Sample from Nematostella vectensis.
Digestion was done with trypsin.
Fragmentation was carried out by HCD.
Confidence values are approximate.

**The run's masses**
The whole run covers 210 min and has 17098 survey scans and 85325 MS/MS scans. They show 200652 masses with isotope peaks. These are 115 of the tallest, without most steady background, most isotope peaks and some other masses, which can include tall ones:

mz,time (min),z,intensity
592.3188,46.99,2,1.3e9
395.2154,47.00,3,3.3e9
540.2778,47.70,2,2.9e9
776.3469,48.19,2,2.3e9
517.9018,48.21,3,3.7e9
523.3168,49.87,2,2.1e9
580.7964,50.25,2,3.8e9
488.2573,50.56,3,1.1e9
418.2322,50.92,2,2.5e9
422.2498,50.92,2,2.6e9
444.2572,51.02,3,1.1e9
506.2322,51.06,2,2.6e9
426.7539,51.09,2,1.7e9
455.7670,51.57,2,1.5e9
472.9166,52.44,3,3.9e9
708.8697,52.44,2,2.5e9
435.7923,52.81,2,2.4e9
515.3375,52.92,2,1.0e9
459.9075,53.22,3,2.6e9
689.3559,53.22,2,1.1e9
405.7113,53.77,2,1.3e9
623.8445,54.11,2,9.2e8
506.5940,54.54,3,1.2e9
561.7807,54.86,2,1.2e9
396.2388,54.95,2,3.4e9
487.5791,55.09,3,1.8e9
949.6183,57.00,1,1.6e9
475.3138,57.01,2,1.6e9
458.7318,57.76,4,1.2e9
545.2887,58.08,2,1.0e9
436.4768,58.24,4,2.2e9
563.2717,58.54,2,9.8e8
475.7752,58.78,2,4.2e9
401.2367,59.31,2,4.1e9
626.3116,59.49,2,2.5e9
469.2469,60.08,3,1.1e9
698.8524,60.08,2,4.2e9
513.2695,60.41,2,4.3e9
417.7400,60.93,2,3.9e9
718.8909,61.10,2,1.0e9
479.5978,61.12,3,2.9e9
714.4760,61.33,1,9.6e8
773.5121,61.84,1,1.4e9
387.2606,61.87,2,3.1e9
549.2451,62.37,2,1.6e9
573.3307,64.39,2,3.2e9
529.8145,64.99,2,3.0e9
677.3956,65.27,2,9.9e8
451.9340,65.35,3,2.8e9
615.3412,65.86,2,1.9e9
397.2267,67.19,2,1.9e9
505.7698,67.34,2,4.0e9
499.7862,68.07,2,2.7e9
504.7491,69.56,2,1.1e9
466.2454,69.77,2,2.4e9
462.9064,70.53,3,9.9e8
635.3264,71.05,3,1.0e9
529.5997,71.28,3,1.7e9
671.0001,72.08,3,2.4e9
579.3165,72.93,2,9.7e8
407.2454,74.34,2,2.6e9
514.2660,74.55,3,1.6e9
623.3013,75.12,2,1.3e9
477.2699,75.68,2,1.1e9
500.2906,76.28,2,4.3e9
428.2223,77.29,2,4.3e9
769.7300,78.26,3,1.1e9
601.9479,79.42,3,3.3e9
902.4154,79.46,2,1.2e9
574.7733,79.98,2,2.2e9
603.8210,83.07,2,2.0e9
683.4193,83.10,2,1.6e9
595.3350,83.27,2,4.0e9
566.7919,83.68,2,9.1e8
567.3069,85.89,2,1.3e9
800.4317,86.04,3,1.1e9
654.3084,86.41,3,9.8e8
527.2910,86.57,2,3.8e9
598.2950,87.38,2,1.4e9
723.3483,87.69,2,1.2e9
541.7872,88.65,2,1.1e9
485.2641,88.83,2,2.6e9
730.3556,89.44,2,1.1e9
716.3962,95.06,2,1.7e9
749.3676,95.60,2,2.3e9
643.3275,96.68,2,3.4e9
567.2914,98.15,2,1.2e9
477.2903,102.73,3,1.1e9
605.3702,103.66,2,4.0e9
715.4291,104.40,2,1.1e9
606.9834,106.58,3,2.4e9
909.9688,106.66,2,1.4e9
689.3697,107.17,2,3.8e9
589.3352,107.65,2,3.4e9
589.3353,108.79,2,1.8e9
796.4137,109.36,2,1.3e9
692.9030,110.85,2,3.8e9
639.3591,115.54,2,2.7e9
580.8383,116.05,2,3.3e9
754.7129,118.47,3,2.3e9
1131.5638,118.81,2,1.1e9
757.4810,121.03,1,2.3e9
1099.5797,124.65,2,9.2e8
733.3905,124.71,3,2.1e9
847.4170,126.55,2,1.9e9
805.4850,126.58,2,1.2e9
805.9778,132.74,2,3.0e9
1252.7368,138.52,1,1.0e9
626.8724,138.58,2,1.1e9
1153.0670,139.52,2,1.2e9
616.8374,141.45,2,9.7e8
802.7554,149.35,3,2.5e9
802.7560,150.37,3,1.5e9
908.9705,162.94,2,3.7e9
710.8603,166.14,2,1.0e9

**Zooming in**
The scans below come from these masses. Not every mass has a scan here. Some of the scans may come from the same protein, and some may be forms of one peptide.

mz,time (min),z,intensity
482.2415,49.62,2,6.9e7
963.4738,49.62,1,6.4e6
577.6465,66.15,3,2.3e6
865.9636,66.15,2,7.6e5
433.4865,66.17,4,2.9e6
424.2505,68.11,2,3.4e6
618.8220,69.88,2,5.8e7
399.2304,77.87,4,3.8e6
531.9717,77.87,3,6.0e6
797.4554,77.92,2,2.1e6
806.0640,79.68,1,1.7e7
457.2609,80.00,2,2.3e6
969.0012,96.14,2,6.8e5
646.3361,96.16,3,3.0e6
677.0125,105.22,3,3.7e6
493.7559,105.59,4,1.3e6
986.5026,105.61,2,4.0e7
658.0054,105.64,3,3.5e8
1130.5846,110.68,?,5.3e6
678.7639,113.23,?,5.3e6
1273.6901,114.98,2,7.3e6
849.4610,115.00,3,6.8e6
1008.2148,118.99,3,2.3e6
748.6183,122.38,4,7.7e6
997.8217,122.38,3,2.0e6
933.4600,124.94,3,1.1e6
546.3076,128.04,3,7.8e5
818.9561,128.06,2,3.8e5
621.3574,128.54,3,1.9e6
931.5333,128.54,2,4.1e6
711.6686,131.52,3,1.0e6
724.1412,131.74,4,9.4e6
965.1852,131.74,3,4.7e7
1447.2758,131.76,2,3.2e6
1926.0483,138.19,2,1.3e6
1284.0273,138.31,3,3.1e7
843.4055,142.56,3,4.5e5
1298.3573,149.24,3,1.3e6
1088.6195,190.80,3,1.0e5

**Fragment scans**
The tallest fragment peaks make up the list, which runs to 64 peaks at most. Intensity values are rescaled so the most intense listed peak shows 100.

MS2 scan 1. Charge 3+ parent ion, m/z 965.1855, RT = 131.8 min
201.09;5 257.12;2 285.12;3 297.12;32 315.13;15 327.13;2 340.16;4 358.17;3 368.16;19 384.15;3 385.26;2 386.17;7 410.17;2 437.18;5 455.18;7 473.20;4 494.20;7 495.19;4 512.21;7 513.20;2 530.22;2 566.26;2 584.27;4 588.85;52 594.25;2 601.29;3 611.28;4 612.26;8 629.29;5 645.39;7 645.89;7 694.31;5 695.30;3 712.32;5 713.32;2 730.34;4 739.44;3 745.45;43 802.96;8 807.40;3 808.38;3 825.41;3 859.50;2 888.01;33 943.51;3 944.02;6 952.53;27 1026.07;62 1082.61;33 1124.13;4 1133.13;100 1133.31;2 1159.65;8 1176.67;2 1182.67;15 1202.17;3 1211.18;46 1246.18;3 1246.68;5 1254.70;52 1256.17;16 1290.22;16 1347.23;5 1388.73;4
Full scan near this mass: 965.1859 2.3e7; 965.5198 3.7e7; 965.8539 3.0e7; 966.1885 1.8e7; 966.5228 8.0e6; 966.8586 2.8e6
Candidate: EANASGVTLFEGLDSILPPSRPSGLPLR (0.99)
Protein: Elongation factor 1-alpha (NEMVEDRAFT_v1g247215, A7SSW8)
Annotated peaks:
  385.26 y(3)
  739.44 y(7)
  1176.67 y(11)
  588.85 y(11)++
  645.39 y(12)++
  745.45 y(14)++
  802.96 y(15)++
  859.50 y(16)++
  888.01 y(17)++
  952.53 y(18)++
  1026.07 y(19)++
  1082.61 y(20)++
  1133.13 y(21)++
  1182.67 y(22)++
  1211.18 y(23)++
  1254.70 y(24)++
  1290.22 y(25)++
  1347.23 y(26)++
  201.09 b(2)
  315.13 b(3)
  386.17 b(4)
  473.20 b(5)
  530.22 b(6)
  629.29 b(7)
  730.34 b(8)
  1159.65 y(11)-NH3
  944.02 y(18)-NH3++
  1124.13 y(21)-H2O++
  1202.17 y(23)-H2O++
  1246.18 y(24)-NH3++
  297.12 b(3)-H2O
  368.16 b(4)-H2O
  455.18 b(5)-H2O
  512.21 b(6)-H2O
  513.20 b(6)-NH3
  611.28 b(7)-H2O
  612.26 b(7)-NH3
  712.32 b(8)-H2O
  713.32 b(8)-NH3
  825.41 b(9)-H2O
  358.17 a(4)
  601.29 a(7)
  257.12 int ANA
  645.89 y(12)++ 13C
  1246.68 y(24)-NH3++ 13C

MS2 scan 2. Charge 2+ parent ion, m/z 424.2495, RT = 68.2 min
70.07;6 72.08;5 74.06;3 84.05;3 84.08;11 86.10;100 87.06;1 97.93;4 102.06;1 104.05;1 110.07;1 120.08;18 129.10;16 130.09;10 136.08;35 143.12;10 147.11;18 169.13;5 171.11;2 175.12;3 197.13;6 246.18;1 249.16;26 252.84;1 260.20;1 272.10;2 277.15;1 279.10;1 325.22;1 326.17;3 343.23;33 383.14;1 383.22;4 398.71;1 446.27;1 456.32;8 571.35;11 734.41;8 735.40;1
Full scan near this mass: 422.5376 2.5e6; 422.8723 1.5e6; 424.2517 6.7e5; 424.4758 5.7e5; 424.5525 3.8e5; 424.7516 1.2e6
Candidate: LYDIPVK (0.99)
Protein: Nicotinate phosphoribosyltransferase (NEMVEDRAFT_v1g89511, A7RQ43)
Annotated peaks:
  147.11 y(1)
  246.18 y(2)
  343.23 y(3)
  456.32 y(4)
  571.35 y(5)
  734.41 y(6)
  277.15 b(2)
  129.10 y(1)-H2O
  130.09 y(1)-NH3
  325.22 y(3)-H2O
  249.16 a(2)
  169.13 int PV-CO
  197.13 int PV
  279.10 int YD
  326.17 int DIP
  70.07 immonium P
  72.08 immonium V
  84.08 immonium K-NH3
  86.10 immonium L/I
  136.08 immonium Y

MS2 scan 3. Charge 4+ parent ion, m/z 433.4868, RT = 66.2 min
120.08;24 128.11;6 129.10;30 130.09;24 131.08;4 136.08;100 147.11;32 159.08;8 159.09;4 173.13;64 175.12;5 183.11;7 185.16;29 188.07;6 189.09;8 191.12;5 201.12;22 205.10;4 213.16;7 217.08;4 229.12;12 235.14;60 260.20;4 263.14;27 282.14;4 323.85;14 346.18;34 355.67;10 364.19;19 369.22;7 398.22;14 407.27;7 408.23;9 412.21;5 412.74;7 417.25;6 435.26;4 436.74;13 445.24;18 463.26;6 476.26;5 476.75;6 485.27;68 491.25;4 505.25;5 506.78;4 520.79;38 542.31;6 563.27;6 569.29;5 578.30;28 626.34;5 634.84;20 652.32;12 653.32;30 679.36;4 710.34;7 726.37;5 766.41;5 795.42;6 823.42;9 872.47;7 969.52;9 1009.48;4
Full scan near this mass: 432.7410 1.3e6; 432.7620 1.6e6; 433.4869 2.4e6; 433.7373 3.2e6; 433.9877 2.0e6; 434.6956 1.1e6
Candidate: YVTVIDAPGHRDFIK (0.99)
Protein: Elongation factor 1-alpha (NEMVEDRAFT_v1g247215, A7SSW8)
Annotated peaks:
  147.11 y(1)
  260.20 y(2)
  407.27 y(3)
  408.23 y(6)++
  872.47 y(7)
  436.74 y(7)++
  969.52 y(8)
  485.27 y(8)++
  323.85 y(8)+++
  520.79 y(9)++
  578.30 y(10)++
  634.84 y(11)++
  263.14 b(2)
  364.19 b(3)
  463.26 b(4)
  491.25 b(13)+++
  129.10 y(1)-H2O
  130.09 y(1)-NH3
  476.26 y(8)-H2O++
  476.75 y(8)-NH3++
  569.29 y(10)-H2O++
  346.18 b(3)-H2O
  445.24 b(4)-H2O
  235.14 a(2)
  435.26 a(4)
  173.13 int VT-CO
  183.11 int VT-H2O
  185.16 int VI-CO
  201.12 int VT
  213.16 int VI
  229.12 int ID
  563.27 int PGHRD
  710.34 int PGHRDF
  120.08 immonium F
  136.08 immonium Y

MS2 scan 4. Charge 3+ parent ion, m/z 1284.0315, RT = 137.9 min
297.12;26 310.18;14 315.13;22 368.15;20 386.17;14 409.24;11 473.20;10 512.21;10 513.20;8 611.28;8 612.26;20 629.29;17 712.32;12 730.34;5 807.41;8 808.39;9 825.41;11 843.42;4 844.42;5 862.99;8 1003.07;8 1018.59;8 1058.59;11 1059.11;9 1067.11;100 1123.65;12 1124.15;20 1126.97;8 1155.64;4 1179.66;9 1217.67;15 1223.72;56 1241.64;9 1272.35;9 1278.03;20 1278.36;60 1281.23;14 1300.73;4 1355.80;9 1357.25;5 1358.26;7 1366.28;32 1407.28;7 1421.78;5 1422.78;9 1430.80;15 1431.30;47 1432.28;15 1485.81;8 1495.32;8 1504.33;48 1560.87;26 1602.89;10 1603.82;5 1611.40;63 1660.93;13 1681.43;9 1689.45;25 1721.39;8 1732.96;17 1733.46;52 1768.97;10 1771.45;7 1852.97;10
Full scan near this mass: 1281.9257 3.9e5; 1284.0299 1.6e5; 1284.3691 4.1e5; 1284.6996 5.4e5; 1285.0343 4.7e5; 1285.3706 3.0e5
Against scan 1, this peptide measures about 956.54 Da heavier. Recurring here: that scan's b(3), b(4), b(5), b(7) and b(8). Shifted by that mass, divided by the ion's charge: that scan's y(11)++ to 1067.11 (y(19)++ here), y(12)++ to 1123.65 (y(20)++ here), y(14)++ to 1223.72 (y(22)++ here), y(15)++ to 1281.23 (y(23)++ here), y(17)++ to 1366.28 (y(25)++ here).
Candidate: EANASGVTLFEGLDSILPPSRPSGLPLRLPLQDVYK (0.90)
Protein: Elongation factor 1-alpha (NEMVEDRAFT_v1g247215, A7SSW8)
Annotated peaks:
  310.18 y(2)
  409.24 y(3)
  1018.59 y(18)++
  1067.11 y(19)++
  1123.65 y(20)++
  1223.72 y(22)++
  1281.23 y(23)++
  1366.28 y(25)++
  1430.80 y(26)++
  1504.33 y(27)++
  1560.87 y(28)++
  1611.40 y(29)++
  1660.93 y(30)++
  1689.45 y(31)++
  1732.96 y(32)++
  315.13 b(3)
  386.17 b(4)
  473.20 b(5)
  629.29 b(7)
  730.34 b(8)
  843.42 b(9)
  1058.59 y(19)-NH3++
  1421.78 y(26)-H2O++
  1495.32 y(27)-H2O++
  1602.89 y(29)-NH3++
  297.12 b(3)-H2O
  368.15 b(4)-H2O
  512.21 b(6)-H2O
  513.20 b(6)-NH3
  611.28 b(7)-H2O
  612.26 b(7)-NH3
  712.32 b(8)-H2O
  825.41 b(9)-H2O
  1485.81 b(29)-H2O++
  1278.03 parent-H2O+++
  1278.36 parent-NH3+++
  844.42 b(9) 13C
  1124.15 y(20)++ 13C
  1431.30 y(26)++ 13C
  1733.46 y(32)++ 13C

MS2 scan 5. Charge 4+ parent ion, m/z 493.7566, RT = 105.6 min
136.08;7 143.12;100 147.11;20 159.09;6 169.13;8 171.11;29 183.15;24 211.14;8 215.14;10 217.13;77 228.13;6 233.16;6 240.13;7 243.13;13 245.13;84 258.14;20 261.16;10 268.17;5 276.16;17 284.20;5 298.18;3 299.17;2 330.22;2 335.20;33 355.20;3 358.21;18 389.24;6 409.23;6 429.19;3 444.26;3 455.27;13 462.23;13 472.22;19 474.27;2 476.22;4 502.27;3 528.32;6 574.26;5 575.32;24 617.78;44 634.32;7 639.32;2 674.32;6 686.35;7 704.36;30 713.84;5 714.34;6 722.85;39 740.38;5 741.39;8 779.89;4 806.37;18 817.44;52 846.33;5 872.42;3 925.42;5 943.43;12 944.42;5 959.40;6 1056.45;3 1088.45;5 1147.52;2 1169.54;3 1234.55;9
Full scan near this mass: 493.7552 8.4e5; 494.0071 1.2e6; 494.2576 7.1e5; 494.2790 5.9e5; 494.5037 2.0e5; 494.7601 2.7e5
Candidate: AVPFIPISGFHGDNMLEK (0.99)
Protein: Elongation factor 1-alpha (NEMVEDRAFT_v1g247215, A7SSW8)
Annotated peaks:
  147.11 y(1)
  276.16 y(2)
  389.24 y(3)
  634.32 y(5)
  806.37 y(7)
  943.43 y(8)
  472.22 y(8)++
  1147.52 y(10)
  574.26 y(10)++
  1234.55 y(11)
  617.78 y(11)++
  674.32 y(12)++
  722.85 y(13)++
  171.11 b(2)
  268.17 b(3)
  528.32 b(5)
  258.14 y(2)-H2O
  502.27 y(4)-H2O
  925.42 y(8)-H2O
  713.84 y(13)-H2O++
  714.34 y(13)-NH3++
  143.12 a(2)
  183.15 int IP-CO
  211.14 int IP
  215.14 int LE-CO
  217.13 int PF-CO
  233.16 int FI-CO
  243.13 int LE
  245.13 int PF
  261.16 int FI
  298.18 int PIS
  355.20 int PISG
  358.21 int PFI
  429.19 int SGFH
  455.27 int PFIP
  639.32 int PISGFH

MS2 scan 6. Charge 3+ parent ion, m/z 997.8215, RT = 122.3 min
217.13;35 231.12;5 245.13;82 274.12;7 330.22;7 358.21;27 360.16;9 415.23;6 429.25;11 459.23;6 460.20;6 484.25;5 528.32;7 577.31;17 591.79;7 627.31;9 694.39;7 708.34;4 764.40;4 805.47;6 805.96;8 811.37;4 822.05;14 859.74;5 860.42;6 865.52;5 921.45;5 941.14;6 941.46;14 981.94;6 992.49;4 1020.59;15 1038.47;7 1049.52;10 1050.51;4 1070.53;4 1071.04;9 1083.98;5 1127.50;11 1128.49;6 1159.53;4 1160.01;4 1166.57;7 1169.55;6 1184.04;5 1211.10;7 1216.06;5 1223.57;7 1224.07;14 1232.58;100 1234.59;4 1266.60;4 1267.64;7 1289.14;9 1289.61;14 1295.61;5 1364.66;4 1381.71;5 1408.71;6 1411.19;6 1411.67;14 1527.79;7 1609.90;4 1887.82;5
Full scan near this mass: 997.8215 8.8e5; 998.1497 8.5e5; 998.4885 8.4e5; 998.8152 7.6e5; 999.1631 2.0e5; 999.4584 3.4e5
Against scan 5, this peptide measures about 1019.45 Da heavier. The peaks in common include that scan's b(5). Moved by the same mass, divided by the ion's charge: that scan's y(1) to 1166.57 (y(9) here), y(2) to 1295.61 (y(10) here), y(3) to 1408.71 (y(11) here), y(8)++ to 981.94 (y(16)++ here), y(10)++ to 1083.98 (y(18)++ here).
Candidate: AVPFIPISGFHGDNMLEKSENMPWFK (0.99)
Protein: Elongation factor 1-alpha (NEMVEDRAFT_v1g247215, A7SSW8)
Annotated peaks:
  577.31 y(4)
  708.34 y(5)
  1038.47 y(8)
  1166.57 y(9)
  1295.61 y(10)
  1408.71 y(11)
  981.94 y(16)++
  1083.98 y(18)++
  1127.50 y(19)++
  1184.04 y(20)++
  1232.58 y(21)++
  1289.14 y(22)++
  1411.19 y(24)++
  415.23 b(4)
  528.32 b(5)
  1223.57 y(21)-H2O++
  1224.07 y(21)-NH3++
  358.21 int PFI

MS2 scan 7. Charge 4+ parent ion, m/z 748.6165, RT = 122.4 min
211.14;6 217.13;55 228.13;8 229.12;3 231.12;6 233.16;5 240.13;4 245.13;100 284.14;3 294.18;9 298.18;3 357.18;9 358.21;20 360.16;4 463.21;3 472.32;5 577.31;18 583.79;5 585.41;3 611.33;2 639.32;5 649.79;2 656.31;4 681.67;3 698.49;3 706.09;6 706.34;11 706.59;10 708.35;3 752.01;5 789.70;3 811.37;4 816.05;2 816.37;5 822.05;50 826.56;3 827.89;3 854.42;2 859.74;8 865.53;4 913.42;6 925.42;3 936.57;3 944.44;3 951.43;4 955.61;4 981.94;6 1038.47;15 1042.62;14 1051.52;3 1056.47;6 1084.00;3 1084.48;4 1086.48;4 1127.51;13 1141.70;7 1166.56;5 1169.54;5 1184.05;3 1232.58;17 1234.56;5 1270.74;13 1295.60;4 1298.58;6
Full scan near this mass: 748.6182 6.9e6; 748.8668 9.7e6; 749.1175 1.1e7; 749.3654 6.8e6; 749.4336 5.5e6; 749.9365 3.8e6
The same neutral mass as scan 6, at another charge and at about the same time. The peaks in common include that scan's y(8), y(9), y(10), y(16)++, y(18)++, y(19)++, y(20)++ and y(21)++.
Candidate: AVPFIPISGFHGDNMLEKSENMPWFK (0.99)
Protein: Elongation factor 1-alpha (NEMVEDRAFT_v1g247215, A7SSW8)
Annotated peaks:
  294.18 y(2)
  577.31 y(4)
  708.35 y(5)
  951.43 y(7)
  1038.47 y(8)
  1166.56 y(9)
  583.79 y(9)++
  1295.60 y(10)
  913.42 y(15)++
  981.94 y(16)++
  1084.00 y(18)++
  1127.51 y(19)++
  752.01 y(19)+++
  1184.05 y(20)++
  789.70 y(20)+++
  1232.58 y(21)++
  822.05 y(21)+++
  859.74 y(22)+++
  706.09 y(24)++++
  298.18 int PIS
  358.21 int PFI
  639.32 int PISGFH
  706.34 y(24)++++ 13C
  706.59 y(24)++++ 13C2

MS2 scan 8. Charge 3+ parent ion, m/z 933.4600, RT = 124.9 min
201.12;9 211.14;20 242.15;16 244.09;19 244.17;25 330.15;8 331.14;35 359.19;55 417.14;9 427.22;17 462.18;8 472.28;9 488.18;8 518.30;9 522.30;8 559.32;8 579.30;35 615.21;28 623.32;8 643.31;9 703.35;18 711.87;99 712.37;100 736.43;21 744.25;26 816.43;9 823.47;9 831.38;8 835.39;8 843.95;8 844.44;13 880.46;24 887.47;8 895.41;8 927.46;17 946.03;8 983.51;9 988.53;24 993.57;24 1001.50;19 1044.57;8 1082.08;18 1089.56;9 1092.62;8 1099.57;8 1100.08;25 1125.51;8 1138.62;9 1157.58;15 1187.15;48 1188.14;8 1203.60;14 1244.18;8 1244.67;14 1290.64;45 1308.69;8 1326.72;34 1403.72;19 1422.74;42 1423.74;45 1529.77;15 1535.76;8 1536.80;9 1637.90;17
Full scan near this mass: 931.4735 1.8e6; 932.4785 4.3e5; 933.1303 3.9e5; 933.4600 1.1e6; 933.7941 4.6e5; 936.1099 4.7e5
Candidate: LPMTMEQLGQ(deam)SYGFVLYHTQIPDK selected as M+1 (0.45) or LPMTMEQLGQSYGFVLYHTQIPDK selected as M+2 (0.25)
Either deamidation, or the instrument picked a heavier isotope.
Protein: Beta-galactosidase (NEMVEDRAFT_v1g161675, A7RQV8), if the peptide is right
Annotated peaks for the leading candidate:
  359.19 y(3)
  472.28 y(4)
  1001.50 y(8)
  927.46 y(16)++
  211.14 b(2)
  831.38 b(7)
  983.51 y(8)-H2O

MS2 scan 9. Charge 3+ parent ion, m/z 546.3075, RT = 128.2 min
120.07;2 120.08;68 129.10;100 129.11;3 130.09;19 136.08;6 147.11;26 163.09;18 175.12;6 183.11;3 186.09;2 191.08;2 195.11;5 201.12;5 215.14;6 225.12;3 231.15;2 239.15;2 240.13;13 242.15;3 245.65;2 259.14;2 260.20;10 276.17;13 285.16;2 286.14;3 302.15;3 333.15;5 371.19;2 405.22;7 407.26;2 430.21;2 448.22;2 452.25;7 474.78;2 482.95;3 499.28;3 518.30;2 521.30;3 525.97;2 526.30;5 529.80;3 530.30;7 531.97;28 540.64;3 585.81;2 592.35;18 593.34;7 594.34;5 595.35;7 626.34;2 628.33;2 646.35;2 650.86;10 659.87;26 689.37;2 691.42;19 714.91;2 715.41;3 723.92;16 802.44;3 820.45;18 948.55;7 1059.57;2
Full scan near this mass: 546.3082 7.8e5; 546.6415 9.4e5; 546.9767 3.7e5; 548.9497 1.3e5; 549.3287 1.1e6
Candidate: (carb)-FKEIQKEVANFLK (0.85)
Protein: Elongation factor 1-alpha (NEMVEDRAFT_v1g247215, A7SSW8)
Annotated peaks:
  147.11 y(1)
  260.20 y(2)
  407.26 y(3)
  521.30 y(4)
  592.35 y(5)
  691.42 y(6)
  820.45 y(7)
  948.55 y(8)
  474.78 y(8)++
  595.35 y(10)++
  659.87 y(11)++
  723.92 y(12)++
  482.95 y(12)+++
  191.08 b(1)
  448.22 b(3)
  689.37 b(5)
  129.10 y(1)-H2O
  130.09 y(1)-NH3
  802.44 y(7)-H2O
  1059.57 y(9)-NH3
  529.80 y(9)-H2O++
  530.30 y(9)-NH3++
  650.86 y(11)-H2O++
  714.91 y(12)-H2O++
  715.41 y(12)-NH3++
  302.15 b(2)-NH3
  430.21 b(3)-H2O
  163.09 a(1)
  540.64 parent-NH3+++
  186.09 int AN
  242.15 int IQ
  285.16 int VAN
  333.15 int ANF
  371.19 int EIQ
  499.28 int KEIQ
  120.08 immonium F

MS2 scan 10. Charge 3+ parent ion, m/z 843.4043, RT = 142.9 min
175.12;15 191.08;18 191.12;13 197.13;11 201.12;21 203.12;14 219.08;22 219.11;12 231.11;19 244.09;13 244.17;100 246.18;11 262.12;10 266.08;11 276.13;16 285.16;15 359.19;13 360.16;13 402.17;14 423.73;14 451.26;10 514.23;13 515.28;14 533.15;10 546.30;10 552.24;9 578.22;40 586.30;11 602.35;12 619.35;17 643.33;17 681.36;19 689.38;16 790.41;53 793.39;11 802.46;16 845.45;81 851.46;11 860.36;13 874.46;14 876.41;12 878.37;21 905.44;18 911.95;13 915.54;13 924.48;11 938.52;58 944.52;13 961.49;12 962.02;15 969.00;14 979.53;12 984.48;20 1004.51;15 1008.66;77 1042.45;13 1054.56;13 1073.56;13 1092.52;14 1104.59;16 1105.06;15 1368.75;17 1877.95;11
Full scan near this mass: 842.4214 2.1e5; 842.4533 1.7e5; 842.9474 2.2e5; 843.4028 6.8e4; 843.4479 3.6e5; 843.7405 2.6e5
Candidate: SMLDC(cam)GTLPSLFTTVDFGAGVDPK (0.90)
Protein: Beta-galactosidase (NEMVEDRAFT_v1g161675, A7RQV8)
Annotated peaks:
  244.17 y(2)
  359.19 y(3)
  515.28 y(5)
  643.33 y(7)
  790.41 y(8)
  905.44 y(9)
  1004.51 y(10)
  961.49 y(19)++
  219.08 b(2)
  878.37 b(8)
  924.48 y(18)-NH3++
  860.36 b(8)-H2O
  191.08 a(2)
  276.13 int FGA
  285.16 int GAGV
  360.16 int MLD

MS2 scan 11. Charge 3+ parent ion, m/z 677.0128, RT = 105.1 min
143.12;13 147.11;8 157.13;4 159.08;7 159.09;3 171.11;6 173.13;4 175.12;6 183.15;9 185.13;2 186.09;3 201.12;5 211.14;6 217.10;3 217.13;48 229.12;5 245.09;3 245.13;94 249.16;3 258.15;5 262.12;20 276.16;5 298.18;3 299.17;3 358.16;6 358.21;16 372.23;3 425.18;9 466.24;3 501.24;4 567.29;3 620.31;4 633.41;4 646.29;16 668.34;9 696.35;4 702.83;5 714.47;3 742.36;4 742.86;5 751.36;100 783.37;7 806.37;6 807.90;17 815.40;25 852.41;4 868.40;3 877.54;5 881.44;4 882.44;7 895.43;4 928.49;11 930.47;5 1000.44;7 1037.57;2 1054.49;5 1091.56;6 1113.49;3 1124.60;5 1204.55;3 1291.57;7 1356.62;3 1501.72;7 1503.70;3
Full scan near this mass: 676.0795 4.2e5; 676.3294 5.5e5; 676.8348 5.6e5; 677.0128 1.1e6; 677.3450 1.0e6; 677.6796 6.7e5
Compared with scan 5, the neutral mass is about 57.02 Da heavier. Shared peaks include scan 5's b(2), y(1), y(2) and y(7). Shifted by that mass, divided by the ion's charge: scan 5's y(8) to 1000.44, y(10) to 1204.55, y(11) to 1291.57, y(11)++ to 646.29, y(12)++ to 702.83.
Candidate: AVPFIPISGFH(cam)GDNMLEK (0.70)
Protein: Elongation factor 1-alpha (NEMVEDRAFT_v1g247215, A7SSW8), if the peptide is right
Annotated peaks:
  147.11 y(1)
  276.16 y(2)
  806.37 y(7)
  1000.44 y(8)
  1204.55 y(10)
  1291.57 y(11)
  646.29 y(11)++
  702.83 y(12)++
  1501.72 y(13)
  751.36 y(13)++
  807.90 y(14)++
  881.44 y(15)++
  620.31 y(16)+++
  171.11 b(2)
  258.15 y(2)-H2O
  742.36 y(13)-H2O++
  742.86 y(13)-NH3++
  143.12 a(2)
  298.18 int PIS
  358.21 int PFI

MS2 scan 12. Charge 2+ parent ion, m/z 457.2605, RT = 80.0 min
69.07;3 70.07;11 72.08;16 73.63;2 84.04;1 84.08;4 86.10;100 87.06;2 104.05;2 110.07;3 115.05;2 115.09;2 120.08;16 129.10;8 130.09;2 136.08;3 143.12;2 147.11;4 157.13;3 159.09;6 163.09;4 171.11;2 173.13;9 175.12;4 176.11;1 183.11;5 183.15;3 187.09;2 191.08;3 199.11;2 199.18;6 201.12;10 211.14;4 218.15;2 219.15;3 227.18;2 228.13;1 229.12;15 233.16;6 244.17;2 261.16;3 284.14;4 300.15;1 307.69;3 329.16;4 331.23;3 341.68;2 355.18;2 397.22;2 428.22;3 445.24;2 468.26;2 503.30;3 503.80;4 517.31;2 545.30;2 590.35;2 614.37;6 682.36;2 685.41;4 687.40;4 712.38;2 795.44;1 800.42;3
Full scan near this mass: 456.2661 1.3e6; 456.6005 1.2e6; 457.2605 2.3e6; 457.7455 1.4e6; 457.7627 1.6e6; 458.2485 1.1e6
Candidate: LDAPWIAK (0.99)
Protein: Nicotinate phosphoribosyltransferase (NEMVEDRAFT_v1g89511, A7RQ43)
Annotated peaks:
  147.11 y(1)
  218.15 y(2)
  331.23 y(3)
  517.31 y(4)
  614.37 y(5)
  307.69 y(5)++
  685.41 y(6)
  800.42 y(7)
  229.12 b(2)
  300.15 b(3)
  129.10 y(1)-H2O
  130.09 y(1)-NH3
  201.12 a(2)
  284.14 int PW
  355.18 int APW
  397.22 int PWI
  468.26 int APWI
  70.07 immonium P
  84.08 immonium K-NH3
  86.10 immonium L/I
  159.09 immonium W

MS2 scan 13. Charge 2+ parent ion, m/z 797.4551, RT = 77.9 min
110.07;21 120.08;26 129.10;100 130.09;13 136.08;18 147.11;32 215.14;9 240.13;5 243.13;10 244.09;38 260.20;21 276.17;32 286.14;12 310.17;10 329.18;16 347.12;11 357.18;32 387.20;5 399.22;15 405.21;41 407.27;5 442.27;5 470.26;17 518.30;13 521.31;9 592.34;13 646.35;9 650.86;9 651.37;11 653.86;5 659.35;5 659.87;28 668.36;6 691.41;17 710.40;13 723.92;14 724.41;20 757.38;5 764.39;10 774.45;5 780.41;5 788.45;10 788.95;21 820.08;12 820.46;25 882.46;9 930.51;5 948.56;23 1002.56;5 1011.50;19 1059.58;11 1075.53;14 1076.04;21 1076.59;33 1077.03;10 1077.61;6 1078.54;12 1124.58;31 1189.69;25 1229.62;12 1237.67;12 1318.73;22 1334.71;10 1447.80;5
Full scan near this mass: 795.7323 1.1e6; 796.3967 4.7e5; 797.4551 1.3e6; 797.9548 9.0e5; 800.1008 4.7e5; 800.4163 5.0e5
Relative to scan 9, this peptide measures about 43.01 Da lighter. The peaks in common include that scan's y(3), y(4), y(5), y(6), y(7), y(8), y(11)++ and y(12)++. Shifted by that mass: that scan's b(3) to 405.21, b(5) to 646.35.
Candidate: FKEIQKEVANFLK (0.99)
Protein: Elongation factor 1-alpha (NEMVEDRAFT_v1g247215, A7SSW8)
Annotated peaks:
  147.11 y(1)
  260.20 y(2)
  407.27 y(3)
  521.31 y(4)
  592.34 y(5)
  691.41 y(6)
  820.46 y(7)
  948.56 y(8)
  1189.69 y(10)
  1318.73 y(11)
  659.87 y(11)++
  723.92 y(12)++
  276.17 b(2)
  405.21 b(3)
  518.30 b(4)
  646.35 b(5)
  774.45 b(6)
  1002.56 b(8)
  1334.71 b(11)
  1447.80 b(12)
  724.41 b(12)++
  129.10 y(1)-H2O
  130.09 y(1)-NH3
  1059.58 y(9)-NH3
  650.86 y(11)-H2O++
  387.20 b(3)-H2O
  659.35 b(11)-NH3++
  788.45 parent-H2O++
  788.95 parent-NH3++
  215.14 int EI-CO
  243.13 int EI
  120.08 immonium F

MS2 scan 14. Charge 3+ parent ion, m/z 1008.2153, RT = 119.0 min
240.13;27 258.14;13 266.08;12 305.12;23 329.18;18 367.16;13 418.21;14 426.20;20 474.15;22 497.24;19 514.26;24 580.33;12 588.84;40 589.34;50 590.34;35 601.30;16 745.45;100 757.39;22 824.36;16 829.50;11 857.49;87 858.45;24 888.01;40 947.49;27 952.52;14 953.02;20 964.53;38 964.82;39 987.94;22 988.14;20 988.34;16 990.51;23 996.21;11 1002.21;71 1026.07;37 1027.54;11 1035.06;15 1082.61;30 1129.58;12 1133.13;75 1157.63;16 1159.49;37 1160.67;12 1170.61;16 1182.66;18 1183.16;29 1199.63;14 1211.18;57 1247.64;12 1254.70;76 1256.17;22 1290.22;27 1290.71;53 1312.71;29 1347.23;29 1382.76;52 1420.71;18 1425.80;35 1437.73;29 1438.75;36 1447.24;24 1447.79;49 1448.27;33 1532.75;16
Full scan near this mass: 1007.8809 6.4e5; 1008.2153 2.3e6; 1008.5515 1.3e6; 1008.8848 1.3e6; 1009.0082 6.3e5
Candidate: KEANASGVTLFEGLDSILPPSRPSGLPLR selected as M+1 (0.90)
Protein: Elongation factor 1-alpha (NEMVEDRAFT_v1g247215, A7SSW8)
Annotated peaks:
  588.84 y(11)++
  745.45 y(14)++
  888.01 y(17)++
  952.52 y(18)++
  1026.07 y(19)++
  1082.61 y(20)++
  1133.13 y(21)++
  1182.66 y(22)++
  1211.18 y(23)++
  1254.70 y(24)++
  1290.22 y(25)++
  1347.23 y(26)++
  1382.76 y(27)++
  258.14 b(2)
  329.18 b(3)
  514.26 b(5)
  601.30 b(6)
  757.39 b(8)
  1247.64 b(12)
  1532.75 b(15)
  580.33 y(11)-NH3++
  1438.75 y(28)-NH3++
  240.13 b(2)-H2O
  426.20 b(4)-NH3
  497.24 b(5)-NH3
  1002.21 parent-NH3+++
  589.34 y(11)++ 13C
  953.02 y(18)++ 13C
  1183.16 y(22)++ 13C
  1290.71 y(25)++ 13C

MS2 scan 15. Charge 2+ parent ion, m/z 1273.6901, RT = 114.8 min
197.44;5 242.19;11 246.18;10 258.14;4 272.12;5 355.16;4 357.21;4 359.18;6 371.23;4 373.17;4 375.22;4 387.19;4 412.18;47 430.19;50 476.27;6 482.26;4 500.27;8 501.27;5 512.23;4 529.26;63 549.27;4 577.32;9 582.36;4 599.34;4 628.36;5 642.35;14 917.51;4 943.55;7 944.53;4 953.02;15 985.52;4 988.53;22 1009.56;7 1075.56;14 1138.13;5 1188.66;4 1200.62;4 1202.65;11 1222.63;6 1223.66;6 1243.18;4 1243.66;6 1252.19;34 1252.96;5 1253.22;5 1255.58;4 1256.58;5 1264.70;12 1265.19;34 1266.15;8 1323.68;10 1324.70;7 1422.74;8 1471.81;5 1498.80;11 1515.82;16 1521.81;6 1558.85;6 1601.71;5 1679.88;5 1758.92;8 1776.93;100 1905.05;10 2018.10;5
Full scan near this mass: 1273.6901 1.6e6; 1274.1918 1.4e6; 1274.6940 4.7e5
Candidate: (carb)-VETGVLKPGTVVTFSPSNITTEVK (0.90)
Protein: Elongation factor 1-alpha (NEMVEDRAFT_v1g247215, A7SSW8)
Annotated peaks:
  246.18 y(2)
  375.22 y(3)
  476.27 y(4)
  577.32 y(5)
  988.53 y(9)
  1075.56 y(10)
  1222.63 y(11)
  1323.68 y(12)
  1422.74 y(13)
  1521.81 y(14)
  1679.88 y(16)
  1776.93 y(17)
  1905.05 y(18)
  953.02 y(18)++
  2018.10 y(19)
  1009.56 y(19)++
  1138.13 y(22)++
  1202.65 y(23)++
  272.12 b(2)
  373.17 b(3)
  430.19 b(4)
  529.26 b(5)
  642.35 b(6)
  1471.81 b(14)
  1558.85 b(15)
  985.52 b(19)++
  1200.62 b(23)++
  357.21 y(3)-H2O
  1758.92 y(17)-H2O
  355.16 b(3)-H2O
  412.18 b(4)-H2O
  501.27 a(5)
  1265.19 parent-NH3++
  242.19 int LK
  258.14 int TGV
  371.23 int TGVL
  387.19 int ETGV

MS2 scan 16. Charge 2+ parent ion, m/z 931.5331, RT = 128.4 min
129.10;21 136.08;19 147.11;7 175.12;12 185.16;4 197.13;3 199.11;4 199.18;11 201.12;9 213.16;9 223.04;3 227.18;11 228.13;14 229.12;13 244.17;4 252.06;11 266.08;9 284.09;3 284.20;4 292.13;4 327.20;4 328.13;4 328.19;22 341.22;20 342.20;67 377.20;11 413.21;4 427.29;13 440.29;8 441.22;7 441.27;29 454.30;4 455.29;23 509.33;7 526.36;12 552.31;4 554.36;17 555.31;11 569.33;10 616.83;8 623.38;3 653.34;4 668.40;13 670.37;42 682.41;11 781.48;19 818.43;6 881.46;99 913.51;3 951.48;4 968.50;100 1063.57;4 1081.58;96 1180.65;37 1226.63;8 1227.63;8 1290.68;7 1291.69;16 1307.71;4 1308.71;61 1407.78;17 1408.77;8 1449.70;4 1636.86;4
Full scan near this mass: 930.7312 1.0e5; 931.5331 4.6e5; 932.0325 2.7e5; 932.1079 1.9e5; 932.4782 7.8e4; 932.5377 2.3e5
Candidate: LLDLVQVLSPNPPVMAR (0.99)
Protein: Beta-galactosidase (NEMVEDRAFT_v1g161675, A7RQV8)
Annotated peaks:
  175.12 y(1)
  377.20 y(3)
  670.37 y(6)
  881.46 y(8)
  968.50 y(9)
  1081.58 y(10)
  1180.65 y(11)
  1308.71 y(12)
  1407.78 y(13)
  227.18 b(2)
  342.20 b(3)
  455.29 b(4)
  682.41 b(6)
  781.48 b(7)
  653.34 y(6)-NH3
  1063.57 y(10)-H2O
  1291.69 y(12)-NH3
  199.18 a(2)
  427.29 a(4)
  185.16 int LV-CO
  197.13 int PV
  201.12 int LS
  213.16 int LV
  228.13 int VQ
  229.12 int LD
  327.20 int VQV
  328.19 int DLV
  341.22 int LVQ
  440.29 int LVQV
  441.27 int LDLV

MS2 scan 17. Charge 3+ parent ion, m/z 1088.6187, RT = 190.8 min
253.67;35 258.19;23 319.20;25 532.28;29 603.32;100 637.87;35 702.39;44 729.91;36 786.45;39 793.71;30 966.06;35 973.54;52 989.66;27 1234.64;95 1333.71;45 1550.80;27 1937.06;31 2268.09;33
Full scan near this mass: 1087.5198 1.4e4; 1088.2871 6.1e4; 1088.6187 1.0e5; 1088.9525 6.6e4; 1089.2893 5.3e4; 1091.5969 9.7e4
Candidate: VEGPLPVVQLLETTLLNLVNFASLVATNAAR selected as M+1 (0.55)
Protein: Nicotinate phosphoribosyltransferase (NEMVEDRAFT_v1g89511, A7RQ43), if the peptide is right
Annotated peaks:
  532.28 y(5)
  603.32 y(6)
  702.39 y(7)
  973.54 y(10)
  1234.64 y(12)
  1333.71 y(13)

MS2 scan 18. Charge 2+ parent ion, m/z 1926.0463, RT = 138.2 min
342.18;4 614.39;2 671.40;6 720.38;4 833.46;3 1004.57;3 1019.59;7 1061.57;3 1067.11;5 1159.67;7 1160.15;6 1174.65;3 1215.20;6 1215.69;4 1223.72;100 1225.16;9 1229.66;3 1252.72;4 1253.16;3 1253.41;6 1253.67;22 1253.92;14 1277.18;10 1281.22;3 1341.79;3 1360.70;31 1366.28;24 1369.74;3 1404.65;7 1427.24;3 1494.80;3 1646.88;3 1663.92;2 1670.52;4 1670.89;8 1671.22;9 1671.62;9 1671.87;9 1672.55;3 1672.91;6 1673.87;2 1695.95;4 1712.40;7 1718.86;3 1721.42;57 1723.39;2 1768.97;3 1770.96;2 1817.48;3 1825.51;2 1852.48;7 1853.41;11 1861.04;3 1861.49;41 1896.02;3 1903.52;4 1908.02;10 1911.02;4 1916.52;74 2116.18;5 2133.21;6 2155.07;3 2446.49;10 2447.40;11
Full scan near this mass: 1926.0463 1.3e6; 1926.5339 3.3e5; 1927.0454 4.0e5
Candidate: EANASGVTLFEGLDSILPPSRPSGLPLRLPLQDVYK selected as M+1 (0.90)
Protein: Elongation factor 1-alpha (NEMVEDRAFT_v1g247215, A7SSW8)
Annotated peaks:
  1341.79 y(11)
  1695.95 y(15)
  2133.21 y(19)
  1067.11 y(19)++
  1223.72 y(22)++
  1281.22 y(23)++
  1366.28 y(25)++
  1825.51 y(34)++
  1861.04 y(35)++
  1404.65 b(14)
  2155.07 b(21)
  1494.80 b(29)++
  1663.92 b(32)++
  1721.42 b(33)++
  1770.96 b(34)++
  1852.48 b(35)++
  2116.18 y(19)-NH3
  1215.20 y(22)-NH3++
  1712.40 b(33)-H2O++
  1916.52 parent-H2O++

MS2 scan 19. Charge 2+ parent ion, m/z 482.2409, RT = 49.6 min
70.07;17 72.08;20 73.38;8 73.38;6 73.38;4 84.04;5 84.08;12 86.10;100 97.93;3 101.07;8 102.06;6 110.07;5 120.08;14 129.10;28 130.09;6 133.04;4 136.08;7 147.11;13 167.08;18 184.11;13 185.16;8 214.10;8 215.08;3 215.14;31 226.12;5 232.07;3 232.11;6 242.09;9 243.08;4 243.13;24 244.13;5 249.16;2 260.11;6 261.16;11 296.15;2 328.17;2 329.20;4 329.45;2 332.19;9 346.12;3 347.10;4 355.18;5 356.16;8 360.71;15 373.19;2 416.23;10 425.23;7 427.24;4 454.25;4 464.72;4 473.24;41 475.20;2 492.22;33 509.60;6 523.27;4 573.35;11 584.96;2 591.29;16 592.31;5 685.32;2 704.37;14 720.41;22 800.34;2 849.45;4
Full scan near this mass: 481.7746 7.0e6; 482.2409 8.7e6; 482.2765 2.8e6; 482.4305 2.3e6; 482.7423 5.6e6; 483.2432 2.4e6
Candidate: QMLVC(cam)ANK (0.99)
Protein: Elongation factor 1-alpha (NEMVEDRAFT_v1g247215, A7SSW8)
Annotated peaks:
  147.11 y(1)
  261.16 y(2)
  332.19 y(3)
  492.22 y(4)
  591.29 y(5)
  296.15 y(5)++
  704.37 y(6)
  260.11 b(2)
  373.19 b(3)
  129.10 y(1)-H2O
  130.09 y(1)-NH3
  475.20 y(4)-NH3
  242.09 b(2)-H2O
  243.08 b(2)-NH3
  355.18 b(3)-H2O
  356.16 b(3)-NH3
  454.25 b(4)-H2O
  685.32 b(6)-H2O
  800.34 b(7)-NH3
  101.07 a(1)
  232.11 a(2)
  473.24 parent-H2O++
  232.07 int C(cam)A
  346.12 int C(cam)AN
  72.08 immonium V
  84.04 immonium Q-NH3
  84.08 immonium K-NH3
  86.10 immonium L/I
  133.04 immonium C(cam)

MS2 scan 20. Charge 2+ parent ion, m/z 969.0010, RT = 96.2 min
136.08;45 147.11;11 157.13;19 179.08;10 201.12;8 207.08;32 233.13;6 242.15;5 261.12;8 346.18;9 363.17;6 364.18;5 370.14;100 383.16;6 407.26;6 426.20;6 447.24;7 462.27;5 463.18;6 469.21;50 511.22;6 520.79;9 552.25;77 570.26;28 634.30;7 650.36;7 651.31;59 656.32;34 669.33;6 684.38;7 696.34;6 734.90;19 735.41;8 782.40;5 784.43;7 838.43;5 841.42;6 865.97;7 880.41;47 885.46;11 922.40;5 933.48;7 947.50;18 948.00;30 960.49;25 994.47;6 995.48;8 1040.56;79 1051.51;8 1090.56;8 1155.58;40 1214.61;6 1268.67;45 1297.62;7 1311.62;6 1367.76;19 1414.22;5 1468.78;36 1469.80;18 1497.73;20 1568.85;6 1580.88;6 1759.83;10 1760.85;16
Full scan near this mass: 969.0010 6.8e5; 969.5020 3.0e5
Compared with scan 3, the neutral mass is about 206.07 Da heavier. Shared peaks include scan 3's y(1), y(3) and y(9)++. Shifted by that mass: scan 3's b(2) to 469.21 (b(3) here), b(3) to 570.26 (b(4) here), b(4) to 669.33 (b(5) here).
Candidate: (carb)-YYVTVIDAPGHRDFIK (0.90)
Protein: Elongation factor 1-alpha (NEMVEDRAFT_v1g247215, A7SSW8)
Annotated peaks:
  147.11 y(1)
  407.26 y(3)
  1040.56 y(9)
  520.79 y(9)++
  1155.58 y(10)
  1268.67 y(11)
  1367.76 y(12)
  684.38 y(12)++
  1468.78 y(13)
  734.90 y(13)++
  784.43 y(14)++
  865.97 y(15)++
  207.08 b(1)
  370.14 b(2)
  469.21 b(3)
  570.26 b(4)
  669.33 b(5)
  782.40 b(6)
  552.25 b(4)-H2O
  651.31 b(5)-H2O
  179.08 a(1)
  960.49 parent-NH3++
  201.12 int VT
  136.08 immonium Y

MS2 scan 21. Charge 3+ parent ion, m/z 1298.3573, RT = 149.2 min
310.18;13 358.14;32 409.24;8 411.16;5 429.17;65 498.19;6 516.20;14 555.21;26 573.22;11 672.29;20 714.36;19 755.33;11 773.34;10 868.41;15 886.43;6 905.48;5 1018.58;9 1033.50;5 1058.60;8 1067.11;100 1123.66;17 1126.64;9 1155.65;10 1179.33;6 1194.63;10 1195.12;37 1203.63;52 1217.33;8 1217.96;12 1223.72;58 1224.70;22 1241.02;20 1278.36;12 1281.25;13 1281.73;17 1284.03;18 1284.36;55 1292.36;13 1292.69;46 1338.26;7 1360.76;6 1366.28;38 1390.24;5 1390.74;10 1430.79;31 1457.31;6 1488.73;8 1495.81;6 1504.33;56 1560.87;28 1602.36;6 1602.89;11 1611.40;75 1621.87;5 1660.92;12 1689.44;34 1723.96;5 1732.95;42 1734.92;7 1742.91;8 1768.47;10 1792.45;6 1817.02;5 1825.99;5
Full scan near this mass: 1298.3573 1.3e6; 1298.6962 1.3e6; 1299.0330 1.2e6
Candidate: (carb)-EANASGVTLFEGLDSILPPSRPSGLPLRLPLQDVYK (0.40)
Protein: Elongation factor 1-alpha (NEMVEDRAFT_v1g247215, A7SSW8), if the peptide is right
Annotated peaks:
  310.18 y(2)
  409.24 y(3)
  1018.58 y(18)++
  1067.11 y(19)++
  1123.66 y(20)++
  1223.72 y(22)++
  1366.28 y(25)++
  1430.79 y(26)++
  1504.33 y(27)++
  1560.87 y(28)++
  1611.40 y(29)++
  1660.92 y(30)++
  1689.44 y(31)++
  1732.95 y(32)++
  1768.47 y(33)++
  1217.33 y(34)+++
  1241.02 y(35)+++
  358.14 b(3)
  429.17 b(4)
  516.20 b(5)
  573.22 b(6)
  672.29 b(7)
  773.34 b(8)
  886.43 b(9)
  1033.50 b(10)
  1742.91 b(33)++
  1792.45 b(34)++
  1058.60 y(19)-NH3++
  1495.81 y(27)-NH3++
  1602.89 y(29)-NH3++
  1723.96 y(32)-H2O++
  411.16 b(4)-H2O
  498.19 b(5)-H2O
  555.21 b(6)-H2O
  755.33 b(8)-H2O
  868.41 b(9)-H2O
  1292.36 parent-H2O+++
  1292.69 parent-NH3+++

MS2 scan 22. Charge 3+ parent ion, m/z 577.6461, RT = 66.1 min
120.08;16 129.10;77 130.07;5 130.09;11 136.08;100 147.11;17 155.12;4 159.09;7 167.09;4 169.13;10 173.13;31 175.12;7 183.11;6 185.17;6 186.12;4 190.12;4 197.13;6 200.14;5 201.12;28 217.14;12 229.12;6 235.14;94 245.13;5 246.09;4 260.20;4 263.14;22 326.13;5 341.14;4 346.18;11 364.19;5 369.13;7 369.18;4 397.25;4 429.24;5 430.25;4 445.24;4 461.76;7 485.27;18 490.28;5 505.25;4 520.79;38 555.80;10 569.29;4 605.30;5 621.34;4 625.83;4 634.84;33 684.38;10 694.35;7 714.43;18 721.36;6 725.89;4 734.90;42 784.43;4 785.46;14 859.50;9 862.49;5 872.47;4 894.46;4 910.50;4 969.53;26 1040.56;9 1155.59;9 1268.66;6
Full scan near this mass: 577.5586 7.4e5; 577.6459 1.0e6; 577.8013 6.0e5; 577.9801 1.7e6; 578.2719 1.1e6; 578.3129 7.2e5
Same neutral mass as scan 3, at another charge and at about the same time. Shared peaks include scan 3's b(3), y(1), y(2), y(7), y(8), y(8)++, y(9)++ and y(11)++.
Candidate: YVTVIDAPGHRDFIK (0.99)
Protein: Elongation factor 1-alpha (NEMVEDRAFT_v1g247215, A7SSW8)
Annotated peaks:
  147.11 y(1)
  260.20 y(2)
  872.47 y(7)
  969.53 y(8)
  485.27 y(8)++
  1040.56 y(9)
  520.79 y(9)++
  1155.59 y(10)
  1268.66 y(11)
  634.84 y(11)++
  684.38 y(12)++
  734.90 y(13)++
  784.43 y(14)++
  263.14 b(2)
  364.19 b(3)
  129.10 y(1)-H2O
  130.09 y(1)-NH3
  569.29 y(10)-H2O++
  625.83 y(11)-H2O++
  725.89 y(13)-H2O++
  245.13 b(2)-H2O
  346.18 b(3)-H2O
  445.24 b(4)-H2O
  235.14 a(2)
  173.13 int VT-CO
  183.11 int VT-H2O
  201.12 int VT
  229.12 int ID
  429.24 int TVID
  120.08 immonium F
  136.08 immonium Y

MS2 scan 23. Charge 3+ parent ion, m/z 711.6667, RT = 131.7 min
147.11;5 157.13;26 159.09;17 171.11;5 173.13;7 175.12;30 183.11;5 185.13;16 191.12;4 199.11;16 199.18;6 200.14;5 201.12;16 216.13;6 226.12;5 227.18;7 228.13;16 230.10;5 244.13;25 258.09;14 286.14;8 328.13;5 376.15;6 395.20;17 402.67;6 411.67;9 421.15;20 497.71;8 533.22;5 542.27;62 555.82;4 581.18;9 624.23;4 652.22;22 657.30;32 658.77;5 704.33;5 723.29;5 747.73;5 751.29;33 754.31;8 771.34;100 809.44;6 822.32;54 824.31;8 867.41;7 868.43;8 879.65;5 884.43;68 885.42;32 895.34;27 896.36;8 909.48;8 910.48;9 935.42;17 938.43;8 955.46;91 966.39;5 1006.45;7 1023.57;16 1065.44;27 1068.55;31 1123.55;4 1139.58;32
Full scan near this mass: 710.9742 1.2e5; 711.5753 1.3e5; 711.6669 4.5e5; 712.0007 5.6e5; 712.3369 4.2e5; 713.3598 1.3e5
Candidate: SGVPC(cam)YC(cam)AVALALNDFGYR (0.99)
Protein: Nicotinate phosphoribosyltransferase (NEMVEDRAFT_v1g89511, A7RQ43)
Annotated peaks:
  175.12 y(1)
  395.20 y(3)
  542.27 y(4)
  657.30 y(5)
  771.34 y(6)
  884.43 y(7)
  955.46 y(8)
  1068.55 y(9)
  1139.58 y(10)
  244.13 b(3)
  824.31 b(7)
  895.34 b(8)
  1065.44 b(10)
  754.31 y(6)-NH3
  867.41 y(7)-NH3
  938.43 y(8)-NH3
  226.12 b(3)-H2O
  216.13 a(3)
  157.13 int AL-CO
  171.11 int AV
  185.13 int AL
  200.14 int LN-CO
  228.13 int LN
  230.10 int PC(cam)-CO
  258.09 int PC(cam)
  421.15 int PC(cam)Y
  581.18 int PC(cam)YC(cam)
  652.22 int PC(cam)YC(cam)A
  751.29 int PC(cam)YC(cam)AV

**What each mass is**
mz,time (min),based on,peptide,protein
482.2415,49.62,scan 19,QMLVC(cam)ANK,Elongation factor 1-alpha (A7SSW8)
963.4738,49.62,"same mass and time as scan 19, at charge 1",QMLVC(cam)ANK,Elongation factor 1-alpha (A7SSW8)
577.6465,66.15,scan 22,YVTVIDAPGHRDFIK,Elongation factor 1-alpha (A7SSW8)
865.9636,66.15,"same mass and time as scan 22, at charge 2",YVTVIDAPGHRDFIK,Elongation factor 1-alpha (A7SSW8)
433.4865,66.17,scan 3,YVTVIDAPGHRDFIK,Elongation factor 1-alpha (A7SSW8)
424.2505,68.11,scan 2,LYDIPVK,Nicotinate phosphoribosyltransferase (A7RQ43)
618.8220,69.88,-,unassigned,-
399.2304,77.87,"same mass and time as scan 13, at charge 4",FKEIQKEVANFLK,Elongation factor 1-alpha (A7SSW8)
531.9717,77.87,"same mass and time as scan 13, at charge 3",FKEIQKEVANFLK,Elongation factor 1-alpha (A7SSW8)
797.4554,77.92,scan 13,FKEIQKEVANFLK,Elongation factor 1-alpha (A7SSW8)
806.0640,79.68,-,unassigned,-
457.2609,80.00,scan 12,LDAPWIAK,Nicotinate phosphoribosyltransferase (A7RQ43)
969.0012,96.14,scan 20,(carb)-YYVTVIDAPGHRDFIK,Elongation factor 1-alpha (A7SSW8)
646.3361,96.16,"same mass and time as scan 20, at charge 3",(carb)-YYVTVIDAPGHRDFIK,Elongation factor 1-alpha (A7SSW8)
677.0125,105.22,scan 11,AVPFIPISGFH(cam)GDNMLEK (uncertain),"Elongation factor 1-alpha (A7SSW8), if the peptide is right"
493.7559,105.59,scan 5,AVPFIPISGFHGDNMLEK,Elongation factor 1-alpha (A7SSW8)
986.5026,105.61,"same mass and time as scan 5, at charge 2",AVPFIPISGFHGDNMLEK,Elongation factor 1-alpha (A7SSW8)
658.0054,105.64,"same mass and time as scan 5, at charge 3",AVPFIPISGFHGDNMLEK,Elongation factor 1-alpha (A7SSW8)
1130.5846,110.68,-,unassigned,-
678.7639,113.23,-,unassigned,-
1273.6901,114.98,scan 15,(carb)-VETGVLKPGTVVTFSPSNITTEVK,Elongation factor 1-alpha (A7SSW8)
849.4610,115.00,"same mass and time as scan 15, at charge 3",(carb)-VETGVLKPGTVVTFSPSNITTEVK,Elongation factor 1-alpha (A7SSW8)
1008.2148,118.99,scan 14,KEANASGVTLFEGLDSILPPSRPSGLPLR selected as M+1,Elongation factor 1-alpha (A7SSW8)
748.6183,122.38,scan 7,AVPFIPISGFHGDNMLEKSENMPWFK,Elongation factor 1-alpha (A7SSW8)
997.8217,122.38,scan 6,AVPFIPISGFHGDNMLEKSENMPWFK,Elongation factor 1-alpha (A7SSW8)
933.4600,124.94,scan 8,LPMTMEQLGQ(deam)SYGFVLYHTQIPDK selected as M+1 (only a guess),"Beta-galactosidase (A7RQV8), if the peptide is right"
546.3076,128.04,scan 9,(carb)-FKEIQKEVANFLK,Elongation factor 1-alpha (A7SSW8)
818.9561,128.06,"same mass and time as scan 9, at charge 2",(carb)-FKEIQKEVANFLK,Elongation factor 1-alpha (A7SSW8)
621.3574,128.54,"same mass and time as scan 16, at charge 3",LLDLVQVLSPNPPVMAR,Beta-galactosidase (A7RQV8)
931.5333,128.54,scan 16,LLDLVQVLSPNPPVMAR,Beta-galactosidase (A7RQV8)
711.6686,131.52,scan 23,SGVPC(cam)YC(cam)AVALALNDFGYR,Nicotinate phosphoribosyltransferase (A7RQ43)
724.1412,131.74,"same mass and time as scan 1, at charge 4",EANASGVTLFEGLDSILPPSRPSGLPLR,Elongation factor 1-alpha (A7SSW8)
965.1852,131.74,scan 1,EANASGVTLFEGLDSILPPSRPSGLPLR,Elongation factor 1-alpha (A7SSW8)
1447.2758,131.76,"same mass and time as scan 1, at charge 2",EANASGVTLFEGLDSILPPSRPSGLPLR,Elongation factor 1-alpha (A7SSW8)
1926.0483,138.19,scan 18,EANASGVTLFEGLDSILPPSRPSGLPLRLPLQDVYK selected as M+1,Elongation factor 1-alpha (A7SSW8)
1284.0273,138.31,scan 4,EANASGVTLFEGLDSILPPSRPSGLPLRLPLQDVYK,Elongation factor 1-alpha (A7SSW8)
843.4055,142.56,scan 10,SMLDC(cam)GTLPSLFTTVDFGAGVDPK,Beta-galactosidase (A7RQV8)
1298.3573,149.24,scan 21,(carb)-EANASGVTLFEGLDSILPPSRPSGLPLRLPLQDVYK (only a guess),"Elongation factor 1-alpha (A7SSW8), if the peptide is right"
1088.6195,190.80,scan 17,VEGPLPVVQLLETTLLNLVNFASLVATNAAR selected as M+1 (uncertain),"Nicotinate phosphoribosyltransferase (A7RQ43), if the peptide is right"

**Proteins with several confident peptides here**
- Scans 1, 3, 4, 5, 6, 7, 9, 13, 14, 15, 18, 19, 20 and 22: 10 peptides of Elongation factor 1-alpha (NEMVEDRAFT_v1g247215, A7SSW8). These scans cover residues 85-100, 147-154, 167-179, 187-212, 225-261 and 273-296 of its 472 residues. Scans 11 and 21 may belong here too.
- Scans 2, 12 and 23: 3 peptides of Nicotinate phosphoribosyltransferase (NEMVEDRAFT_v1g89511, A7RQ43). These scans cover residues 197-203, 289-307 and 336-343 of its 546 residues. Scan 17 may belong here too.
- Scans 10 and 16: 2 peptides of Beta-galactosidase (NEMVEDRAFT_v1g161675, A7RQV8). These scans cover residues 222-245 and 381-397 of its 675 residues. Scan 8 may belong here too.